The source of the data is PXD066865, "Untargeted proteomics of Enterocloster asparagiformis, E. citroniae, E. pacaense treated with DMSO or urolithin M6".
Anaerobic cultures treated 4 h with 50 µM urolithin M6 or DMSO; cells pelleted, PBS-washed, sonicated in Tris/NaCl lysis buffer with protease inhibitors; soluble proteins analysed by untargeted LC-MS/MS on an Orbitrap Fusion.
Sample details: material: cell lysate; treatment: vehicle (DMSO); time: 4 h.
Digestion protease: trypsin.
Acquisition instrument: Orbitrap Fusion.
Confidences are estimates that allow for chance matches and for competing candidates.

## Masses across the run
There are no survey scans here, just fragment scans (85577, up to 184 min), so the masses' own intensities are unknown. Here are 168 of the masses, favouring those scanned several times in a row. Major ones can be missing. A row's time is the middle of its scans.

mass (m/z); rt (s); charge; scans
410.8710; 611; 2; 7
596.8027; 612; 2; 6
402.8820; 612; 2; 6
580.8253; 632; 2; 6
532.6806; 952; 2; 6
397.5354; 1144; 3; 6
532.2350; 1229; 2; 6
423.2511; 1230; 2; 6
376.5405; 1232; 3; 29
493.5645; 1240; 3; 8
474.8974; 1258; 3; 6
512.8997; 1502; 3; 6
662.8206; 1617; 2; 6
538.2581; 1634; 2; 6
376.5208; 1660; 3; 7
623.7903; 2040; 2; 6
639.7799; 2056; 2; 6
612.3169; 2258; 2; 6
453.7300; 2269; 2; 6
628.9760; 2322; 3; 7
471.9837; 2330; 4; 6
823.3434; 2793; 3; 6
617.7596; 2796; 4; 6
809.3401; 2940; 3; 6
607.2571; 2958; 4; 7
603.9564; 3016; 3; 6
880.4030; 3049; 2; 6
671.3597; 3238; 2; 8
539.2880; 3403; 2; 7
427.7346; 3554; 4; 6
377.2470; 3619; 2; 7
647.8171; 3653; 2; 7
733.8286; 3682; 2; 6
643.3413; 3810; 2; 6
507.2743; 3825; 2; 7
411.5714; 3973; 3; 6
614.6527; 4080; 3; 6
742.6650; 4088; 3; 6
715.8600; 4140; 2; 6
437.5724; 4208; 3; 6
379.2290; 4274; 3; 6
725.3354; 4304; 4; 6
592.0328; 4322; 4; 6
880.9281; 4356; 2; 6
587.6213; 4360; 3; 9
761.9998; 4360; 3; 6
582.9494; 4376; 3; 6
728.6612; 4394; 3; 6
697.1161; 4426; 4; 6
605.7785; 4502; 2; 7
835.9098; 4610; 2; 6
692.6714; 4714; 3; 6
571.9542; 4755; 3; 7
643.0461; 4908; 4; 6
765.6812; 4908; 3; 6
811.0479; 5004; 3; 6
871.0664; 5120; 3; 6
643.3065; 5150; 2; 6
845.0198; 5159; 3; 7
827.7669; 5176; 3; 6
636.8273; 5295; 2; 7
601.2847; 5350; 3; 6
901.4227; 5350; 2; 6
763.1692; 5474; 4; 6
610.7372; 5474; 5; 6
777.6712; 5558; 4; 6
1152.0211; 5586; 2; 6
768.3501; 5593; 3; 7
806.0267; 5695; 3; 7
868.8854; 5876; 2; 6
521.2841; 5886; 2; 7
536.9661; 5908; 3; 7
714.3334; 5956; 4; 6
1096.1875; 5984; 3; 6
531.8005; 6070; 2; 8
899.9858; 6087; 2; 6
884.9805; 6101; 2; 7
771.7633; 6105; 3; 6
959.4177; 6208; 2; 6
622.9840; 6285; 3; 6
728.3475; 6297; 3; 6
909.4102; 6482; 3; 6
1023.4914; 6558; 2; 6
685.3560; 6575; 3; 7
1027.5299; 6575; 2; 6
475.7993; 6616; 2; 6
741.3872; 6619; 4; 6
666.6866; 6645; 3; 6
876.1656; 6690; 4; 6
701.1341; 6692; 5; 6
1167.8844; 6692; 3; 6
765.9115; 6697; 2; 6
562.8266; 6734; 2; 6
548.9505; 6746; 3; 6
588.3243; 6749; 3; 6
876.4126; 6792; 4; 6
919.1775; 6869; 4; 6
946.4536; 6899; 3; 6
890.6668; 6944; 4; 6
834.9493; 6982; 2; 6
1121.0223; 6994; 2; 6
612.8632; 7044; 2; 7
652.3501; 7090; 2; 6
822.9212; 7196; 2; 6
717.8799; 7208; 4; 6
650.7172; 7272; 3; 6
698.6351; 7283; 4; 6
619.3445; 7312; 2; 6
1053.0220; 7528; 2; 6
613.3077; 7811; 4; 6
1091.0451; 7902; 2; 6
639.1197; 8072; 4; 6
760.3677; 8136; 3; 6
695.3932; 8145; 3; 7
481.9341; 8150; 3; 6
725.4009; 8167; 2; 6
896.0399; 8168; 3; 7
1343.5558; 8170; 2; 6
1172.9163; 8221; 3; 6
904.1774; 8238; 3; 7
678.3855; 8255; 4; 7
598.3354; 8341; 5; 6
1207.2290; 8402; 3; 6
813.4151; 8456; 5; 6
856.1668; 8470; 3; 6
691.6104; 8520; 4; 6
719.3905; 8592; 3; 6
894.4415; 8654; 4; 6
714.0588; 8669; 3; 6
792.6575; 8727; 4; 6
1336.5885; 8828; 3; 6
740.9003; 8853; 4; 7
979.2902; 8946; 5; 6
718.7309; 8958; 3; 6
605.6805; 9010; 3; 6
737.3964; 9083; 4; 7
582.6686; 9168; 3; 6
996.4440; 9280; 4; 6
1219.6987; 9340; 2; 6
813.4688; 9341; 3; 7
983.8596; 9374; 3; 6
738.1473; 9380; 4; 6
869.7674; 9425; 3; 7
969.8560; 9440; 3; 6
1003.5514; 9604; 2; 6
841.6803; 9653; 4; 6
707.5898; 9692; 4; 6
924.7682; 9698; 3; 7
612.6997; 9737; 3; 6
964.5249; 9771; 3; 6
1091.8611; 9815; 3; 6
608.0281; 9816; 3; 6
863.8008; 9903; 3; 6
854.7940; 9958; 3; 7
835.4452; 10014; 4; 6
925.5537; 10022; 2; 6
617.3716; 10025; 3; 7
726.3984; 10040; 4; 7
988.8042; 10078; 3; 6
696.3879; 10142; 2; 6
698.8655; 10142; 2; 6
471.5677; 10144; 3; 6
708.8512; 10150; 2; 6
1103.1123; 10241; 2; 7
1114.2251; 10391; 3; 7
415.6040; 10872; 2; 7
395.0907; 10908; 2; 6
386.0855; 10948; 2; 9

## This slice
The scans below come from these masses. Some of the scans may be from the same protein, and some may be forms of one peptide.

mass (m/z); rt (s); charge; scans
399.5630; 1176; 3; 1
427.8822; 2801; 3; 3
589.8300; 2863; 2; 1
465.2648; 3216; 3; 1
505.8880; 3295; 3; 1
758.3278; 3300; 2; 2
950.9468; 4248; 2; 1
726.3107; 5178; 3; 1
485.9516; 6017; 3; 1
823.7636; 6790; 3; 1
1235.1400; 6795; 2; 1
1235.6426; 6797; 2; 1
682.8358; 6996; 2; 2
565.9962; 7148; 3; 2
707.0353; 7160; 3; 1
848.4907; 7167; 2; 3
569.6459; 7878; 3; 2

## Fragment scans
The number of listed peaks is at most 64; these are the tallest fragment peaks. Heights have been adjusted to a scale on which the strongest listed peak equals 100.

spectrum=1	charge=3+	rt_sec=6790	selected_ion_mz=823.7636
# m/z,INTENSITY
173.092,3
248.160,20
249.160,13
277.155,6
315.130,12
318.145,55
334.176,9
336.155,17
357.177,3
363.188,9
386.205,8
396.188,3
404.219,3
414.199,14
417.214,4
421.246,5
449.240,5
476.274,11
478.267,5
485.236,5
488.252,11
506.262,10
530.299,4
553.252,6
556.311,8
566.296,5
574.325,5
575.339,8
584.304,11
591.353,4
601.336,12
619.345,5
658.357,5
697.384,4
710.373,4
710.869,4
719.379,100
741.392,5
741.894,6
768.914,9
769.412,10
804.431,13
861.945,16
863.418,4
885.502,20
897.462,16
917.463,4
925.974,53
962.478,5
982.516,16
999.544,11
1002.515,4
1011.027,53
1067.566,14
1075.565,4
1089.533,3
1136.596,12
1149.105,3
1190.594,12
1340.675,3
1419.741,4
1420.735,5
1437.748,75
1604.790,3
Assignment: ATYLGLGADAVPGFHNPNVVIDTK, 0.99
Source protein: Amidohydrolase (CLOSTASPAR_00579, C0CUD0, [Clostridium] asparagiforme)
Annotation:
- 248.160: y2
- 363.188: y3
- 476.274: y4
- 575.339: y5
- 885.502: y8
- 999.544: y9
- 1136.596: y10
- 1437.748: y13
- 719.379: y13++
- 768.914: y14++
- 804.431: y15++
- 861.945: y16++
- 897.462: y17++
- 925.974: y18++
- 982.516: y19++
- 1011.027: y20++
- 1067.566: y21++
- 1149.105: y22++
- 173.092: b2
- 336.155: b3
- 449.240: b4
- 506.262: b5
- 619.345: b6
- 1419.741: y13-H2O
- 1420.735: y13-NH3
- 710.373: y13-H2O++
- 710.869: y13-NH3++
- 917.463: y18-NH3++
- 1002.515: y20-NH3++
- 318.145: b3-H2O
- 488.252: b5-H2O
- 601.336: b6-H2O
- 658.357: b7-H2O
- 421.246: a4
- 478.267: a5
- 591.353: a6
- 249.160: internal YL-CO
- 277.155: internal YL
- 315.130: internal GADA
- 334.176: internal YLG
- 357.177: internal LGAD
- 553.252: internal PGFHN
- 769.412: y14++ isotope

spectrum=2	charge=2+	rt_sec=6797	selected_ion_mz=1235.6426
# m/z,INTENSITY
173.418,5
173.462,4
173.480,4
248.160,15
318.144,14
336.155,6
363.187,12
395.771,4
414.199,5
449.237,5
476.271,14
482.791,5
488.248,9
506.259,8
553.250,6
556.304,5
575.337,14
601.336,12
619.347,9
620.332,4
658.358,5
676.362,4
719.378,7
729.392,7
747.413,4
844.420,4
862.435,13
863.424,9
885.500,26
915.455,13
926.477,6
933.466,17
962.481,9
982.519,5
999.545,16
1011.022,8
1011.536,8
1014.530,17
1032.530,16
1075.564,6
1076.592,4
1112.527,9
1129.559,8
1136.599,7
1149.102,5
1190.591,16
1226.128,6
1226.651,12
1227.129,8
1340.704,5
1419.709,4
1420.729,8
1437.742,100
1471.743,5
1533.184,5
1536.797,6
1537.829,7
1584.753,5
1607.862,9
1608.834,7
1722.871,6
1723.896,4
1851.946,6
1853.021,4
Assignment: ATYLGLGADAVPGFHNPNVVIDTK with an M+1 precursor, 0.99
Source protein: Amidohydrolase (CLOSTASPAR_00579, C0CUD0, [Clostridium] asparagiforme)
Annotation:
- 248.160: y2
- 363.187: y3
- 476.271: y4
- 575.337: y5
- 885.500: y8
- 999.545: y9
- 1136.599: y10
- 1340.704: y12
- 1437.742: y13
- 719.378: y13++
- 1536.797: y14
- 1607.862: y15
- 1722.871: y16
- 982.519: y19++
- 1011.022: y20++
- 1149.102: y22++
- 336.155: b3
- 449.237: b4
- 506.259: b5
- 619.347: b6
- 676.362: b7
- 747.413: b8
- 862.435: b9
- 933.466: b10
- 1032.530: b11
- 1584.753: b16
- 1420.729: y13-NH3
- 318.144: b3-H2O
- 488.248: b5-H2O
- 601.336: b6-H2O
- 658.358: b7-H2O
- 729.392: b8-H2O
- 844.420: b9-H2O
- 915.455: b10-H2O
- 1014.530: b11-H2O
- 1226.128: precursor-H2O++
- 1226.651: precursor-NH3++
- 553.250: internal PGFHN

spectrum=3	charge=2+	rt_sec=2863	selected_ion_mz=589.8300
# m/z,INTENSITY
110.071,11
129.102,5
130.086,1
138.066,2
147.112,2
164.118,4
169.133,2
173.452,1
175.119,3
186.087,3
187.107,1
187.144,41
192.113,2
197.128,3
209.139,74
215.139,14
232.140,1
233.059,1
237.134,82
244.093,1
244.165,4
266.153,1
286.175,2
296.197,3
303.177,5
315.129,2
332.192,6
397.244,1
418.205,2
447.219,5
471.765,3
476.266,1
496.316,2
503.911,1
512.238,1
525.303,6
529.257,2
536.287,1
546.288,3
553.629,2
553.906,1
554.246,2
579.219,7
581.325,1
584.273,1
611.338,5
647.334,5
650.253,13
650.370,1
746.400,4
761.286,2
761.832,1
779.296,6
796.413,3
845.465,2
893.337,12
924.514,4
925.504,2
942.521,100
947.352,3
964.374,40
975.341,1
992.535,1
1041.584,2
Assignment: HVPVVTVDGQK, 0.99
Source protein: Desulfoferrodoxin family protein (WMQ36_19790, A0ABV1DA09, Enterocloster hominis)
Annotation:
- 147.112: y1
- 332.192: y3
- 447.219: y4
- 546.288: y5
- 647.334: y6
- 746.400: y7
- 845.465: y8
- 942.521: y9
- 471.765: y9++
- 1041.584: y10
- 237.134: b2
- 129.102: y1-H2O
- 130.086: y1-NH3
- 529.257: y5-NH3
- 924.514: y9-H2O
- 925.504: y9-NH3
- 209.139: a2
- 169.133: internal VP-CO
- 186.087: internal GQ
- 197.128: internal VP
- 296.197: internal VPV
- 397.244: internal PVVT
- 611.338: internal PVVTVD
- 110.071: imm H

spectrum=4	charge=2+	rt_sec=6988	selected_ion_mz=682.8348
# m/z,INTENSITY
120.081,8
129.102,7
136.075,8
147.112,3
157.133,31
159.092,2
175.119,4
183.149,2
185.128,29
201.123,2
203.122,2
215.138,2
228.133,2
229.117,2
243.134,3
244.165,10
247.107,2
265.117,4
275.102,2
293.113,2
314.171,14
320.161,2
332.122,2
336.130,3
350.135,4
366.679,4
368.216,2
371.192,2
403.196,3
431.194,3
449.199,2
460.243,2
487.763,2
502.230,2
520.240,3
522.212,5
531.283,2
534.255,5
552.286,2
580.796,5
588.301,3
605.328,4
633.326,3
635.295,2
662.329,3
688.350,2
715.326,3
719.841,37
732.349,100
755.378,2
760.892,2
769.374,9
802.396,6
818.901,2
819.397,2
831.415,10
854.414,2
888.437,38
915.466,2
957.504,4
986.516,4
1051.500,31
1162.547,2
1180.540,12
Assignment: ALEYGVPIWC[+58.0055]R, 0.90
Source protein: Amidohydrolase (CLOSTASPAR_00579, C0CUD0, [Clostridium] asparagiforme)
Annotation:
- 175.119: y1
- 336.130: y2
- 522.212: y3
- 635.295: y4
- 732.349: y5
- 366.679: y5++
- 831.415: y6
- 888.437: y7
- 1051.500: y8
- 1180.540: y9
- 185.128: b2
- 314.171: b3
- 534.255: b5
- 633.326: b6
- 715.326: y5-NH3
- 157.133: a2
- 605.328: a6
- 215.138: internal LE-CO
- 243.134: internal LE
- 265.117: internal EY-CO
- 275.102: internal EY-H2O
- 293.113: internal EY
- 320.161: internal YGV
- 332.122: internal EYG-H2O
- 350.135: internal EYG
- 449.199: internal EYGV
- 136.075: imm Y
- 159.092: imm W

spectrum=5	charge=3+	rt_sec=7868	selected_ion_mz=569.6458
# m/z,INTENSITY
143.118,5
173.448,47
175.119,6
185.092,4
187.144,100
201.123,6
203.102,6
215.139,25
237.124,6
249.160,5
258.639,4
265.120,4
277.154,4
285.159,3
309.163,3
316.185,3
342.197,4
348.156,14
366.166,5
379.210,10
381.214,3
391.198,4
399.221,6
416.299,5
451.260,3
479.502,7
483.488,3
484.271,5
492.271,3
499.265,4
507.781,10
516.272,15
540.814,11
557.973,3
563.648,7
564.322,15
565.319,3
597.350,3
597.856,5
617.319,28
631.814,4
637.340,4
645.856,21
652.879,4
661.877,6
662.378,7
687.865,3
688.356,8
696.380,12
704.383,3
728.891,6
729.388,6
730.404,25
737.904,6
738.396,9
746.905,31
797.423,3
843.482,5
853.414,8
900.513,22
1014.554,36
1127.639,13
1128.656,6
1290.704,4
Assignment: TLTTYLNGLLTHGFR, 0.99
Source protein: Methyltransferase domain protein (CLOSTASPAR_06264, C0DAG1, [Clostridium] asparagiforme)
Annotation:
- 175.119: y1
- 379.210: y3
- 516.272: y4
- 258.639: y4++
- 617.319: y5
- 309.163: y5++
- 730.404: y6
- 843.482: y7
- 900.513: y8
- 1014.554: y9
- 507.781: y9++
- 1127.639: y10
- 564.322: y10++
- 1290.704: y11
- 645.856: y11++
- 696.380: y12++
- 746.905: y13++
- 215.139: b2
- 316.185: b3
- 499.265: y9-NH3++
- 637.340: y11-NH3++
- 687.865: y12-NH3++
- 737.904: y13-H2O++
- 738.396: y13-NH3++
- 187.144: a2
- 563.648: precursor-H2O+++
- 185.092: internal TT-H2O
- 203.102: internal TT
- 237.124: internal TY-CO
- 249.160: internal YL-CO
- 265.120: internal TY
- 277.154: internal YL
- 285.159: internal LNG
- 348.156: internal TTY-H2O
- 366.166: internal TTY
- 391.198: internal YLN

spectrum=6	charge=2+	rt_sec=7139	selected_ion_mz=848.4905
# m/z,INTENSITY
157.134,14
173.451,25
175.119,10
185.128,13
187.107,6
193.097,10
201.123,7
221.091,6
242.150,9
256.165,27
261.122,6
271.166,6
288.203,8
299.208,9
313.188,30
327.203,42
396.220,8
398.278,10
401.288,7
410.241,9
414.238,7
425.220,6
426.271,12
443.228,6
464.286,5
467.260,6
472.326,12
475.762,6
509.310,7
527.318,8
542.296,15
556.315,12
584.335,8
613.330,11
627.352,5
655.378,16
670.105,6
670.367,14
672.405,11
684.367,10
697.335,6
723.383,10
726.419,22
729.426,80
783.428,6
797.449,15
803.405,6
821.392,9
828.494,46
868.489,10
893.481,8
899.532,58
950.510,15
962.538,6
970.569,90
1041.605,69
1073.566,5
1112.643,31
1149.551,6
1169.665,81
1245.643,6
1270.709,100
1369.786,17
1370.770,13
Assignment: AIAAVTGAAAAVGAEAILR, 0.99
Source protein: Amidohydrolase (CLOSTASPAR_00579, C0CUD0, [Clostridium] asparagiforme)
Annotation:
- 175.119: y1
- 288.203: y2
- 401.288: y3
- 472.326: y4
- 672.405: y6
- 729.426: y7
- 828.494: y8
- 899.532: y9
- 970.569: y10
- 1041.605: y11
- 1112.643: y12
- 1169.665: y13
- 1270.709: y14
- 1369.786: y15
- 185.128: b2
- 256.165: b3
- 327.203: b4
- 426.271: b5
- 527.318: b6
- 584.335: b7
- 655.378: b8
- 726.419: b9
- 797.449: b10
- 868.489: b11
- 627.352: y14-NH3++
- 509.310: b6-H2O
- 157.134: a2
- 299.208: a4
- 398.278: a5
- 201.123: internal VT
- 242.150: internal AAV
- 313.188: internal AAAV

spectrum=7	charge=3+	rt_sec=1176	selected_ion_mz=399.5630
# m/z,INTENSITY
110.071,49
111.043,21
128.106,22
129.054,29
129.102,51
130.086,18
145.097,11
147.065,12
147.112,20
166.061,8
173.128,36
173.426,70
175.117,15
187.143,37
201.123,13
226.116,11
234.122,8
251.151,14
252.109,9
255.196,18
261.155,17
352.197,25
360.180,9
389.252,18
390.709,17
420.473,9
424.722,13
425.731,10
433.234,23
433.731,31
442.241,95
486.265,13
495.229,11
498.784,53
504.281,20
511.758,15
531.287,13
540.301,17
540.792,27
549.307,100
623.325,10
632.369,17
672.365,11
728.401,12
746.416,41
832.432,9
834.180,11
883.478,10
Assignment: VTIHNKDKNK, 0.99
Source protein: ParB-like protein (CLOSTASPAR_00112, C0CT17, [Clostridium] asparagiforme)
Annotation:
- 147.112: y1
- 261.155: y2
- 389.252: y3
- 504.281: y4
- 632.369: y5
- 746.416: y6
- 883.478: y7
- 442.241: y7++
- 498.784: y8++
- 549.307: y9++
- 201.123: b2
- 129.102: y1-H2O
- 130.086: y1-NH3
- 486.265: y4-H2O
- 728.401: y6-H2O
- 433.234: y7-H2O++
- 433.731: y7-NH3++
- 540.301: y9-H2O++
- 540.792: y9-NH3++
- 173.128: a2
- 251.151: internal IH
- 252.109: internal HN
- 352.197: internal TIH
- 495.229: internal HNKD
- 110.071: imm H

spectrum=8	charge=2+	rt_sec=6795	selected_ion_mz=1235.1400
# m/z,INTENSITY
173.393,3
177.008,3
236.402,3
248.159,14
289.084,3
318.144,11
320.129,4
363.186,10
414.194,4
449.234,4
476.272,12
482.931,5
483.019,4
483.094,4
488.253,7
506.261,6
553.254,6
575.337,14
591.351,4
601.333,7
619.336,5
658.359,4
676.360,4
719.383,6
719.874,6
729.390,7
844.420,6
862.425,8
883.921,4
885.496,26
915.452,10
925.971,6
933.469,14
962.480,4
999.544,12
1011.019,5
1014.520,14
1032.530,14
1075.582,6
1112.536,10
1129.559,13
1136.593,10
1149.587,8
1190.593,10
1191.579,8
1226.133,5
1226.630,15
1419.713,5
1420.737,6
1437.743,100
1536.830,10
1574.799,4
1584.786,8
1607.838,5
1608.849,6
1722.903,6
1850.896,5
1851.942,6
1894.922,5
Same neutral mass as scan 1, in a different charge state and at about the same time. The peaks in common include that scan's y5, y8, y9, y10, y13, y13++, y18++ and y20++.
Assignment: ATYLGLGADAVPGFHNPNVVIDTK, 0.99
Source protein: Amidohydrolase (CLOSTASPAR_00579, C0CUD0, [Clostridium] asparagiforme)
Annotation:
- 248.159: y2
- 363.186: y3
- 476.272: y4
- 575.337: y5
- 885.496: y8
- 999.544: y9
- 1136.593: y10
- 1437.743: y13
- 719.383: y13++
- 1536.830: y14
- 1607.838: y15
- 1722.903: y16
- 925.971: y18++
- 1011.019: y20++
- 449.234: b4
- 506.261: b5
- 619.336: b6
- 676.360: b7
- 862.425: b9
- 933.469: b10
- 1032.530: b11
- 1584.786: b16
- 1894.922: b19
- 1419.713: y13-H2O
- 1420.737: y13-NH3
- 318.144: b3-H2O
- 488.253: b5-H2O
- 601.333: b6-H2O
- 658.359: b7-H2O
- 729.390: b8-H2O
- 844.420: b9-H2O
- 915.452: b10-H2O
- 1014.520: b11-H2O
- 591.351: a6
- 1226.133: precursor-H2O++
- 1226.630: precursor-NH3++
- 1608.849: y15 isotope

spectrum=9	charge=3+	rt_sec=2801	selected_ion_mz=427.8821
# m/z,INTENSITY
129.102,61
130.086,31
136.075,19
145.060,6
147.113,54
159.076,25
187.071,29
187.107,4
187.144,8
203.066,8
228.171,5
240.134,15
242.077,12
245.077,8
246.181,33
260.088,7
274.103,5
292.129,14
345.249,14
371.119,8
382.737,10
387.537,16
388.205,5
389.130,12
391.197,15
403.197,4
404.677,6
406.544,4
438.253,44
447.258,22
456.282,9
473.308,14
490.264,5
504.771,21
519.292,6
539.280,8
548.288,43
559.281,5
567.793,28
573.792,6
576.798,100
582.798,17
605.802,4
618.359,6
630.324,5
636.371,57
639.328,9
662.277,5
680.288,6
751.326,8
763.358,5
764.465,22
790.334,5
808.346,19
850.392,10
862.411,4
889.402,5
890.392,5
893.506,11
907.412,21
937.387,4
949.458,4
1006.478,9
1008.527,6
Assignment: no reliable match

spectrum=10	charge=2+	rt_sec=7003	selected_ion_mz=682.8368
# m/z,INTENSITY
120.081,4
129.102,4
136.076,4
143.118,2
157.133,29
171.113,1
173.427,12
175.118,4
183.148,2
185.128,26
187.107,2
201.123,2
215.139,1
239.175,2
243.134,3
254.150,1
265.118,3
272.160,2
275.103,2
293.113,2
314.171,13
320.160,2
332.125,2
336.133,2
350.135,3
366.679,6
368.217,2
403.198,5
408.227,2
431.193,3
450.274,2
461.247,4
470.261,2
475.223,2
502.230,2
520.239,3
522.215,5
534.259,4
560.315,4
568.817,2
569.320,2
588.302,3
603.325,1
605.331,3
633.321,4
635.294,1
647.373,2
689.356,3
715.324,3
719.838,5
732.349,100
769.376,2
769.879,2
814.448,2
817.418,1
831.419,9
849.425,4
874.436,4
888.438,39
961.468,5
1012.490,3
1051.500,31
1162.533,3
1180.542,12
The same precursor as scan 4 and at about the same time. Recurring here: scan 4's y3, y4, y5, y5++, y6, y7, y8 and y9.
Assignment: ALEYGVPIWC[+58.0055]R, 0.90
Source protein: Amidohydrolase (CLOSTASPAR_00579, C0CUD0, [Clostridium] asparagiforme)
Annotation:
- 175.118: y1
- 336.133: y2
- 522.215: y3
- 635.294: y4
- 732.349: y5
- 366.679: y5++
- 831.419: y6
- 888.438: y7
- 1051.500: y8
- 1180.542: y9
- 185.128: b2
- 314.171: b3
- 534.259: b5
- 633.321: b6
- 715.324: y5-NH3
- 1162.533: y9-H2O
- 157.133: a2
- 605.331: a6
- 215.139: internal LE-CO
- 243.134: internal LE
- 254.150: internal GVP
- 265.118: internal EY-CO
- 275.103: internal EY-H2O
- 293.113: internal EY
- 320.160: internal YGV
- 332.125: internal EYG-H2O
- 350.135: internal EYG
- 136.076: imm Y

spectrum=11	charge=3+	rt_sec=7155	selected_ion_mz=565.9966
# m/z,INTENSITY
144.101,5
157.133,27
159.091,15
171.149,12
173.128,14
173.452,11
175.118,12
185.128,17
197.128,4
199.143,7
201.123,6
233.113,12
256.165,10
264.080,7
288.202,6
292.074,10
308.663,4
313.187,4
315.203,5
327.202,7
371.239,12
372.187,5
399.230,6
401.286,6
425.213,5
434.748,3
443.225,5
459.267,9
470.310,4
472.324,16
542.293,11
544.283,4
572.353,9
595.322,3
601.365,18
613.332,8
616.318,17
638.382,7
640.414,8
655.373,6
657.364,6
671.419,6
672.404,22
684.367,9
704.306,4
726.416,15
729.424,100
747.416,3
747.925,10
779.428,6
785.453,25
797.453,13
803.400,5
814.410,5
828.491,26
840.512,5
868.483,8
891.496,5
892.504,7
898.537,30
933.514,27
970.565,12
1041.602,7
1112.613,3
Same neutral mass as scan 6, at another charge and at about the same time. Recurring here: that scan's y2, y3, y4, y6, y7, y8, y10 and y11.
Assignment: AIAAVTGAAAAVGAEAILR, 0.99
Source protein: Amidohydrolase (CLOSTASPAR_00579, C0CUD0, [Clostridium] asparagiforme)
Annotation:
- 175.118: y1
- 288.202: y2
- 401.286: y3
- 472.324: y4
- 601.365: y5
- 672.404: y6
- 729.424: y7
- 828.491: y8
- 970.565: y10
- 1041.602: y11
- 185.128: b2
- 256.165: b3
- 327.202: b4
- 655.373: b8
- 726.416: b9
- 797.453: b10
- 868.483: b11
- 747.416: y17-H2O++
- 157.133: a2
- 173.128: internal VT-CO
- 201.123: internal VT
- 313.187: internal AAAV

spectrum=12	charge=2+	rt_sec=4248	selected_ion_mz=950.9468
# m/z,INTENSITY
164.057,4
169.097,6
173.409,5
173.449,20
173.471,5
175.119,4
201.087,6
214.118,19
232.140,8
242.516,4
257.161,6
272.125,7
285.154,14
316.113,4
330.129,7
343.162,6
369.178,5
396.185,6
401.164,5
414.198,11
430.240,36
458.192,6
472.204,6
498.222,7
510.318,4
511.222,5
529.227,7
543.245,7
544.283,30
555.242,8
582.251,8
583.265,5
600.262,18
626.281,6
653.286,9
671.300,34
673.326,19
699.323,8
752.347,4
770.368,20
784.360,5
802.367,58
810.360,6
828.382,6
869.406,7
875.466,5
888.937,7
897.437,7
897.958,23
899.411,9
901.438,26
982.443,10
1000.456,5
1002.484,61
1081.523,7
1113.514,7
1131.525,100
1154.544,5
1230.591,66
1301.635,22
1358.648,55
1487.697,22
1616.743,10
Assignment: AAAAEEGAVETVEENPTGR, 0.99
Source protein: ParB-like protein (CLOSTASPAR_00112, C0CT17, [Clostridium] asparagiforme)
Annotation:
- 175.119: y1
- 232.140: y2
- 430.240: y4
- 544.283: y5
- 673.326: y6
- 802.367: y7
- 901.438: y8
- 1002.484: y9
- 1131.525: y10
- 1230.591: y11
- 1301.635: y12
- 1358.648: y13
- 1487.697: y14
- 1616.743: y15
- 214.118: b3
- 285.154: b4
- 414.198: b5
- 543.245: b6
- 600.262: b7
- 671.300: b8
- 770.368: b9
- 899.411: b10
- 1000.456: b11
- 784.360: y7-H2O
- 1113.514: y10-H2O
- 396.185: b5-H2O
- 582.251: b7-H2O
- 653.286: b8-H2O
- 982.443: b11-H2O
- 1081.523: b12-H2O
- 257.161: a4
- 201.087: internal AE
- 272.125: internal AAE
- 316.113: internal EEG
- 330.129: internal AEE
- 343.162: internal AAAE
- 401.164: internal AAEE
- 472.204: internal VEEN

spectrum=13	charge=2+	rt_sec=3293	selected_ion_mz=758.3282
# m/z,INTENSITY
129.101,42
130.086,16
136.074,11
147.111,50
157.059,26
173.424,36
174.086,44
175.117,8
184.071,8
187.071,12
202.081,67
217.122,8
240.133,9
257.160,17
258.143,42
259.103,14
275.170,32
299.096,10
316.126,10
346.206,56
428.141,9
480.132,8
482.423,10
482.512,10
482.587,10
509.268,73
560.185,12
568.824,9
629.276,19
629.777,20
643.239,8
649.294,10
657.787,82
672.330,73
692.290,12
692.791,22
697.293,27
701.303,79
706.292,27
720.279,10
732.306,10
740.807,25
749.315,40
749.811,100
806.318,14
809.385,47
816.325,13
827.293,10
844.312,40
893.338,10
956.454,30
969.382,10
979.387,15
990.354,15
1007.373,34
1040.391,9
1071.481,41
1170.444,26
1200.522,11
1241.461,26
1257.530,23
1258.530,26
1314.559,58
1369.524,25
Assignment: NSGGEDFHYYAQK, 0.99
Source protein: Amidohydrolase (CLOSTASPAR_00579, C0CUD0, [Clostridium] asparagiforme)
Annotation:
- 147.111: y1
- 275.170: y2
- 346.206: y3
- 509.268: y4
- 672.330: y5
- 809.385: y6
- 956.454: y7
- 1071.481: y8
- 1200.522: y9
- 1257.530: y10
- 629.276: y10++
- 1314.559: y11
- 657.787: y11++
- 701.303: y12++
- 202.081: b2
- 259.103: b3
- 316.126: b4
- 560.185: b6
- 844.312: b8
- 1007.373: b9
- 1170.444: b10
- 1241.461: b11
- 1369.524: b12
- 129.101: y1-H2O
- 130.086: y1-NH3
- 257.160: y2-H2O
- 258.143: y2-NH3
- 692.290: y12-H2O++
- 692.791: y12-NH3++
- 184.071: b2-H2O
- 299.096: b4-NH3
- 428.141: b5-NH3
- 827.293: b8-NH3
- 990.354: b9-NH3
- 174.086: a2
- 816.325: a8
- 979.387: a9
- 749.315: precursor-H2O++
- 749.811: precursor-NH3++
- 187.071: internal GE
- 136.074: imm Y
- 629.777: y10++ isotope
- 1258.530: y10 isotope

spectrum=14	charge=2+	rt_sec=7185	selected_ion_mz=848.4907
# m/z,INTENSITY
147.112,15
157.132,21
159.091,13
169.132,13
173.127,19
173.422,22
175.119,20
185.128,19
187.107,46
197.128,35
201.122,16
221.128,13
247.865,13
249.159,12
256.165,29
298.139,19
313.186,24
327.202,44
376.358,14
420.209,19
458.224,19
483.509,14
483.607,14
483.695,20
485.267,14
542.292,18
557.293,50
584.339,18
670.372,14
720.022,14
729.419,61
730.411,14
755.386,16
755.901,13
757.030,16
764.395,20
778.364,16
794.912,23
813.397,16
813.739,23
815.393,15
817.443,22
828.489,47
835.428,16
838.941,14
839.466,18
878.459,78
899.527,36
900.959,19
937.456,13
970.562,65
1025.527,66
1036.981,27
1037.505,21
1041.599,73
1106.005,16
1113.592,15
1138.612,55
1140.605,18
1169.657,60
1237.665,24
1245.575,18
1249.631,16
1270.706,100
The same precursor as scan 6. Recurring here: scan 6's y1, y7, y8, y9, y10, y11, y13 and y14.
Assignment: AIAAVTGAAAAVGAEAILR, 0.99
Source protein: Amidohydrolase (CLOSTASPAR_00579, C0CUD0, [Clostridium] asparagiforme)
Annotation:
- 175.119: y1
- 729.419: y7
- 828.489: y8
- 899.527: y9
- 970.562: y10
- 1041.599: y11
- 1169.657: y13
- 1270.706: y14
- 185.128: b2
- 256.165: b3
- 327.202: b4
- 584.339: b7
- 157.132: a2
- 313.186: internal AAAV

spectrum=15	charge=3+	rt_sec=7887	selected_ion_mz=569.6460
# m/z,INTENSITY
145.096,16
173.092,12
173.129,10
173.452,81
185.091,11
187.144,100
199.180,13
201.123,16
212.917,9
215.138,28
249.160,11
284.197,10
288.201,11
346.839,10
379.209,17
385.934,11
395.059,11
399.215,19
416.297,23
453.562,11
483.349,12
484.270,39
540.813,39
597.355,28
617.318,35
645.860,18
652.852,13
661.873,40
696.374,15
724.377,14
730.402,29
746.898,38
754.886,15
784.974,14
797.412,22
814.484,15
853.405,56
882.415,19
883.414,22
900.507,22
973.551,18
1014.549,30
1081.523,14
The same precursor as scan 5 and at about the same time. Recurring here: scan 5's y3, y5, y6, y8, y9, y11++, y12++ and y13++.
Assignment: TLTTYLNGLLTHGFR, 0.99
Source protein: Methyltransferase domain protein (CLOSTASPAR_06264, C0DAG1, [Clostridium] asparagiforme)
Annotation:
- 379.209: y3
- 617.318: y5
- 730.402: y6
- 900.507: y8
- 1014.549: y9
- 645.860: y11++
- 696.374: y12++
- 746.898: y13++
- 215.138: b2
- 187.144: a2
- 284.197: internal GLL

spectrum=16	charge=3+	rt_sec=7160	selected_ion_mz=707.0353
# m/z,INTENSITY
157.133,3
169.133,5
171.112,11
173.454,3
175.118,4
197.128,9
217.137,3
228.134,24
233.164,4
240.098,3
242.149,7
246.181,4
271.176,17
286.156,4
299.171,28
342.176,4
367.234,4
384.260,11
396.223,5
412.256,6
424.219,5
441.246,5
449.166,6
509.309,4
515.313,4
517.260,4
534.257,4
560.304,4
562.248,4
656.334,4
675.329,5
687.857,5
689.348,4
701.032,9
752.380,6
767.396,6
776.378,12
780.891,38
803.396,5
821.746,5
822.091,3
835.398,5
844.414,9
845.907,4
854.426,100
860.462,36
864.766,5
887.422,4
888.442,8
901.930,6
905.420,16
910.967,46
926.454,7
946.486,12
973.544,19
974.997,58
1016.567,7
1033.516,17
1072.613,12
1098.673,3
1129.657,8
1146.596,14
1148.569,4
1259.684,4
Assignment: GLGAIFGEDIIKESENEAVK, 0.99
Source protein: ParB-like protein (CLOSTASPAR_00112, C0CT17, [Clostridium] asparagiforme)
Annotation:
- 246.181: y2
- 560.304: y5
- 689.348: y6
- 776.378: y7
- 905.420: y8
- 1033.516: y9
- 517.260: y9++
- 1146.596: y10
- 1259.684: y11
- 687.857: y12++
- 752.380: y13++
- 780.891: y14++
- 854.426: y15++
- 910.967: y16++
- 946.486: y17++
- 974.997: y18++
- 171.112: b2
- 228.134: b3
- 299.171: b4
- 412.256: b5
- 845.907: y15-NH3++
- 271.176: a4
- 384.260: a5
- 701.032: precursor-H2O+++
- 242.149: internal LGA
- 449.166: internal FGED

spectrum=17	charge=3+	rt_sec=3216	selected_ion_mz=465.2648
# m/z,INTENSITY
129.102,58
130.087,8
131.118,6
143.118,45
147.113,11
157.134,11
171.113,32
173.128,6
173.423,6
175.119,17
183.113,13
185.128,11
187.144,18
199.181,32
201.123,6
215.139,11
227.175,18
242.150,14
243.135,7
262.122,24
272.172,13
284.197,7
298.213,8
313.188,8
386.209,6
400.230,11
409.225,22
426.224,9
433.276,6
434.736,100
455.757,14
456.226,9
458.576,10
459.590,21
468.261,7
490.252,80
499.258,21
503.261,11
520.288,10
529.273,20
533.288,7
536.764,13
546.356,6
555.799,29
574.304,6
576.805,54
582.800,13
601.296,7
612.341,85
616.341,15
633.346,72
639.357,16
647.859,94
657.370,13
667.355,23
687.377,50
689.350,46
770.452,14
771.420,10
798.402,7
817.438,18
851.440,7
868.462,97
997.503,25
Assignment: VALIEPNKEQPR, 0.99
Source protein: ParB-like protein (CLOSTASPAR_00112, C0CT17, [Clostridium] asparagiforme)
Annotation:
- 175.119: y1
- 272.172: y2
- 400.230: y3
- 529.273: y4
- 657.370: y5
- 386.209: y6++
- 868.462: y7
- 434.736: y7++
- 997.503: y8
- 499.258: y8++
- 555.799: y9++
- 612.341: y10++
- 647.859: y11++
- 171.113: b2
- 284.197: b3
- 639.357: y5-H2O
- 851.440: y7-NH3
- 426.224: y7-NH3++
- 490.252: y8-H2O++
- 143.118: a2
- 459.590: precursor-NH3+++
- 157.134: internal AL-CO
- 185.128: internal AL
- 199.181: internal LI-CO
- 215.139: internal IE-CO
- 227.175: internal LI
- 243.135: internal IE
- 298.213: internal ALI
Further peaks fit a co-eluting peptide: IQALADAAR [z=2] - b2 242.150, b3 313.188, y5 503.261, y6 616.341, y7 687.377

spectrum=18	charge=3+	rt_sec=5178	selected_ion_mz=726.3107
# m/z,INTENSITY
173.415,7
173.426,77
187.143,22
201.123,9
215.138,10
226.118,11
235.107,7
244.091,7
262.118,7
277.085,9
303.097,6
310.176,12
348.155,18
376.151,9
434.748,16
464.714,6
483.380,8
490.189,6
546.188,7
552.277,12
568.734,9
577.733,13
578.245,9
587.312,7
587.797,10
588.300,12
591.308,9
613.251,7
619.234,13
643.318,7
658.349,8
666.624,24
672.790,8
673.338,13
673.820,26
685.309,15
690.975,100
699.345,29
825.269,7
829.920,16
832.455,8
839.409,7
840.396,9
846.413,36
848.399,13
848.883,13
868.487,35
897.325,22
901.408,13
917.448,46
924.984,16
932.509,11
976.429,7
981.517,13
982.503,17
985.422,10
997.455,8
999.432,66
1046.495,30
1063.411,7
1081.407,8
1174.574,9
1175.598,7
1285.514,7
Assignment: [Acetyl]-M[Oxidation]EYNEYDKEAFFNQYK, 0.99
Source protein: Methyltransferase domain protein (CLOSTASPAR_06264, C0DAG1, [Clostridium] asparagiforme)
Annotation:
- 310.176: y2
- 552.277: y4
- 699.345: y5
- 846.413: y6
- 917.448: y7
- 1046.495: y8
- 1174.574: y9
- 587.797: y9++
- 985.422: y15-H2O++
- 348.155: internal EAF
- 588.300: y9++ isotope

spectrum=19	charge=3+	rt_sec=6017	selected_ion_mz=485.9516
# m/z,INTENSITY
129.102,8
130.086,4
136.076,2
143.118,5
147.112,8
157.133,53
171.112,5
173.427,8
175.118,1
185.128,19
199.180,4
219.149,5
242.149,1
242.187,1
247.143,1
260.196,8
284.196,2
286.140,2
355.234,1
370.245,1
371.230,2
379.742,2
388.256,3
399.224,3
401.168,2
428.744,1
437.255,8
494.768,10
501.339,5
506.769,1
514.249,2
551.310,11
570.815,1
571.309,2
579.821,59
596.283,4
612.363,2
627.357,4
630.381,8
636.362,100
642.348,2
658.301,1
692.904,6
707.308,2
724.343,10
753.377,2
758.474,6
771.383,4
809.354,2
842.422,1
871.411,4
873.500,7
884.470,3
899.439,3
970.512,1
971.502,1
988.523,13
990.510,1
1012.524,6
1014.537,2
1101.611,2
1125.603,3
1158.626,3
Assignment: ALLGLDDKELQLK, 0.99
Source protein: ParB-like protein (CLOSTASPAR_00112, C0CT17, [Clostridium] asparagiforme)
Annotation:
- 147.112: y1
- 260.196: y2
- 388.256: y3
- 501.339: y4
- 630.381: y5
- 758.474: y6
- 379.742: y6++
- 873.500: y7
- 437.255: y7++
- 988.523: y8
- 494.768: y8++
- 1101.611: y9
- 551.310: y9++
- 1158.626: y10
- 579.821: y10++
- 636.362: y11++
- 692.904: y12++
- 185.128: b2
- 355.234: b4
- 129.102: y1-H2O
- 130.086: y1-NH3
- 242.187: y2-H2O
- 370.245: y3-H2O
- 371.230: y3-NH3
- 428.744: y7-NH3++
- 970.512: y8-H2O
- 971.502: y8-NH3
- 570.815: y10-H2O++
- 571.309: y10-NH3++
- 627.357: y11-H2O++
- 157.133: a2
- 143.118: internal LG-CO
- 171.112: internal LG
- 242.149: internal LQ
- 284.196: internal LLG
- 286.140: internal GLD
- 399.224: internal LGLD
- 401.168: internal GLDD

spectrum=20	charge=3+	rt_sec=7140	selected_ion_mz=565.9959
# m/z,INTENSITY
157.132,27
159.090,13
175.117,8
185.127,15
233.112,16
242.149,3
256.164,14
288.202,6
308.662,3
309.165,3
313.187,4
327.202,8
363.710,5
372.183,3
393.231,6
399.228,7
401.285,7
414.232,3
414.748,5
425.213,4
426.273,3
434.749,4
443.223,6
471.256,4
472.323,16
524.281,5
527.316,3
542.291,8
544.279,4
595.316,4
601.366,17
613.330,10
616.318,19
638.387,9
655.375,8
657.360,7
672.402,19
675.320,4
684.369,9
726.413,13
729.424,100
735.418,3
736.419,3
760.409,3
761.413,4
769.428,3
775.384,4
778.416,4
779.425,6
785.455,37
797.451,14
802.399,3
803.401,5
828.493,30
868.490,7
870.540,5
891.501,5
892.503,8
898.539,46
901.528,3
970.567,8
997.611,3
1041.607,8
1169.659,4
The same neutral mass as scan 6, at another charge and at about the same time. Recurring here: that scan's y3, y4, y6, y7, y8, y10, y11 and y13.
Assignment: AIAAVTGAAAAVGAEAILR, 0.99
Source protein: Amidohydrolase (CLOSTASPAR_00579, C0CUD0, [Clostridium] asparagiforme)
Annotation:
- 175.117: y1
- 288.202: y2
- 401.285: y3
- 472.323: y4
- 601.366: y5
- 672.402: y6
- 729.424: y7
- 828.493: y8
- 414.748: y8++
- 970.567: y10
- 1041.607: y11
- 1169.659: y13
- 185.127: b2
- 256.164: b3
- 327.202: b4
- 426.273: b5
- 527.316: b6
- 655.375: b8
- 726.413: b9
- 797.451: b10
- 868.490: b11
- 157.132: a2
- 242.149: internal AAV
- 313.187: internal AAAV
Further peaks fit a co-eluting peptide: IAHGAGLSALWPSWAR [z=3] - y5 616.318, b9 778.416, y6 802.399, b10 891.501

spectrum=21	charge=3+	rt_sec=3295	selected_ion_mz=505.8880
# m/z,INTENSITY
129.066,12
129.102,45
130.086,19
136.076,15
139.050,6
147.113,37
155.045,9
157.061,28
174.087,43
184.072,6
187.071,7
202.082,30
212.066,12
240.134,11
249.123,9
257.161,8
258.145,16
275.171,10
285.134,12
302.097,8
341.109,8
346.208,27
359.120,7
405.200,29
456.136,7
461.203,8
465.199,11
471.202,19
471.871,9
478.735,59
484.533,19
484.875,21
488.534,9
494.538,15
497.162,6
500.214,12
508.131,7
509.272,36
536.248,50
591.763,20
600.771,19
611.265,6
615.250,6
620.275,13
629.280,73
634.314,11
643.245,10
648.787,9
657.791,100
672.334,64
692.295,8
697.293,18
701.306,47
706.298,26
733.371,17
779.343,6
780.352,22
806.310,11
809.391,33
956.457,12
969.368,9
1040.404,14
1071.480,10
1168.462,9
The same neutral mass as scan 13, at another charge and at about the same time. The peaks in common include that scan's y4, y5, y6, y7, y8, y10++, y11++ and y12++.
Assignment: NSGGEDFHYYAQK, 0.99
Source protein: Amidohydrolase (CLOSTASPAR_00579, C0CUD0, [Clostridium] asparagiforme)
Annotation:
- 147.113: y1
- 275.171: y2
- 346.208: y3
- 509.272: y4
- 672.334: y5
- 809.391: y6
- 405.200: y6++
- 956.457: y7
- 478.735: y7++
- 1071.480: y8
- 536.248: y8++
- 600.771: y9++
- 629.280: y10++
- 657.791: y11++
- 701.306: y12++
- 202.082: b2
- 129.102: y1-H2O
- 130.086: y1-NH3
- 257.161: y2-H2O
- 258.145: y2-NH3
- 591.763: y9-H2O++
- 620.275: y10-H2O++
- 648.787: y11-H2O++
- 692.295: y12-H2O++
- 184.072: b2-H2O
- 174.087: a2
- 500.214: precursor-NH3+++
- 187.071: internal GE
- 285.134: internal FH
- 302.097: internal GED
- 359.120: internal GGED
- 611.265: internal FHYY
- 136.076: imm Y

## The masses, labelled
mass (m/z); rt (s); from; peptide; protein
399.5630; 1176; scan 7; VTIHNKDKNK; ParB-like protein (C0CT17)
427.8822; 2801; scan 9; not assigned; -
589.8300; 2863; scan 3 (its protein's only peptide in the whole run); HVPVVTVDGQK; Desulfoferrodoxin family protein (A0ABV1DA09) (rests on one peptide)
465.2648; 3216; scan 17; VALIEPNKEQPR; ParB-like protein (C0CT17)
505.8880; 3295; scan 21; NSGGEDFHYYAQK; Amidohydrolase (C0CUD0)
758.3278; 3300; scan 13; NSGGEDFHYYAQK; Amidohydrolase (C0CUD0)
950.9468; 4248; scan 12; AAAAEEGAVETVEENPTGR; ParB-like protein (C0CT17)
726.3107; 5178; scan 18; [Acetyl]-M[Oxidation]EYNEYDKEAFFNQYK; Methyltransferase domain protein (C0DAG1)
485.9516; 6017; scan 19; ALLGLDDKELQLK; ParB-like protein (C0CT17)
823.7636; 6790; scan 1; ATYLGLGADAVPGFHNPNVVIDTK; Amidohydrolase (C0CUD0)
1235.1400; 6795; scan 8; ATYLGLGADAVPGFHNPNVVIDTK; Amidohydrolase (C0CUD0)
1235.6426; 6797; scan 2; ATYLGLGADAVPGFHNPNVVIDTK with an M+1 precursor; Amidohydrolase (C0CUD0)
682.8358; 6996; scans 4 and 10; ALEYGVPIWC[+58.0055]R; Amidohydrolase (C0CUD0)
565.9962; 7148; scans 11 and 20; AIAAVTGAAAAVGAEAILR; Amidohydrolase (C0CUD0)
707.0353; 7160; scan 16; GLGAIFGEDIIKESENEAVK; ParB-like protein (C0CT17)
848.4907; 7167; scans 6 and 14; AIAAVTGAAAAVGAEAILR; Amidohydrolase (C0CUD0)
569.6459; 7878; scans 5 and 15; TLTTYLNGLLTHGFR; Methyltransferase domain protein (C0DAG1)

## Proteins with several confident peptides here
- Scans 1, 2, 4, 6, 8, 10, 11, 13, 14, 20 and 21: 4 peptides of Amidohydrolase (CLOSTASPAR_00579, C0CUD0, [Clostridium] asparagiforme). These scans cover residues 260-278, 315-327 and 332-366 of its 374 residues.
- Scans 5, 15 and 18: 2 peptides of Methyltransferase domain protein (CLOSTASPAR_06264, C0DAG1, [Clostridium] asparagiforme). These scans cover residues 1-16 and 193-207 of its 244 residues.
- Scans 7, 12, 16, 17 and 19: 5 peptides of ParB-like protein (CLOSTASPAR_00112, C0CT17, [Clostridium] asparagiforme). These scans cover residues 9-28, 36-54, 59-70, 212-224 and 282-291 of its 315 residues.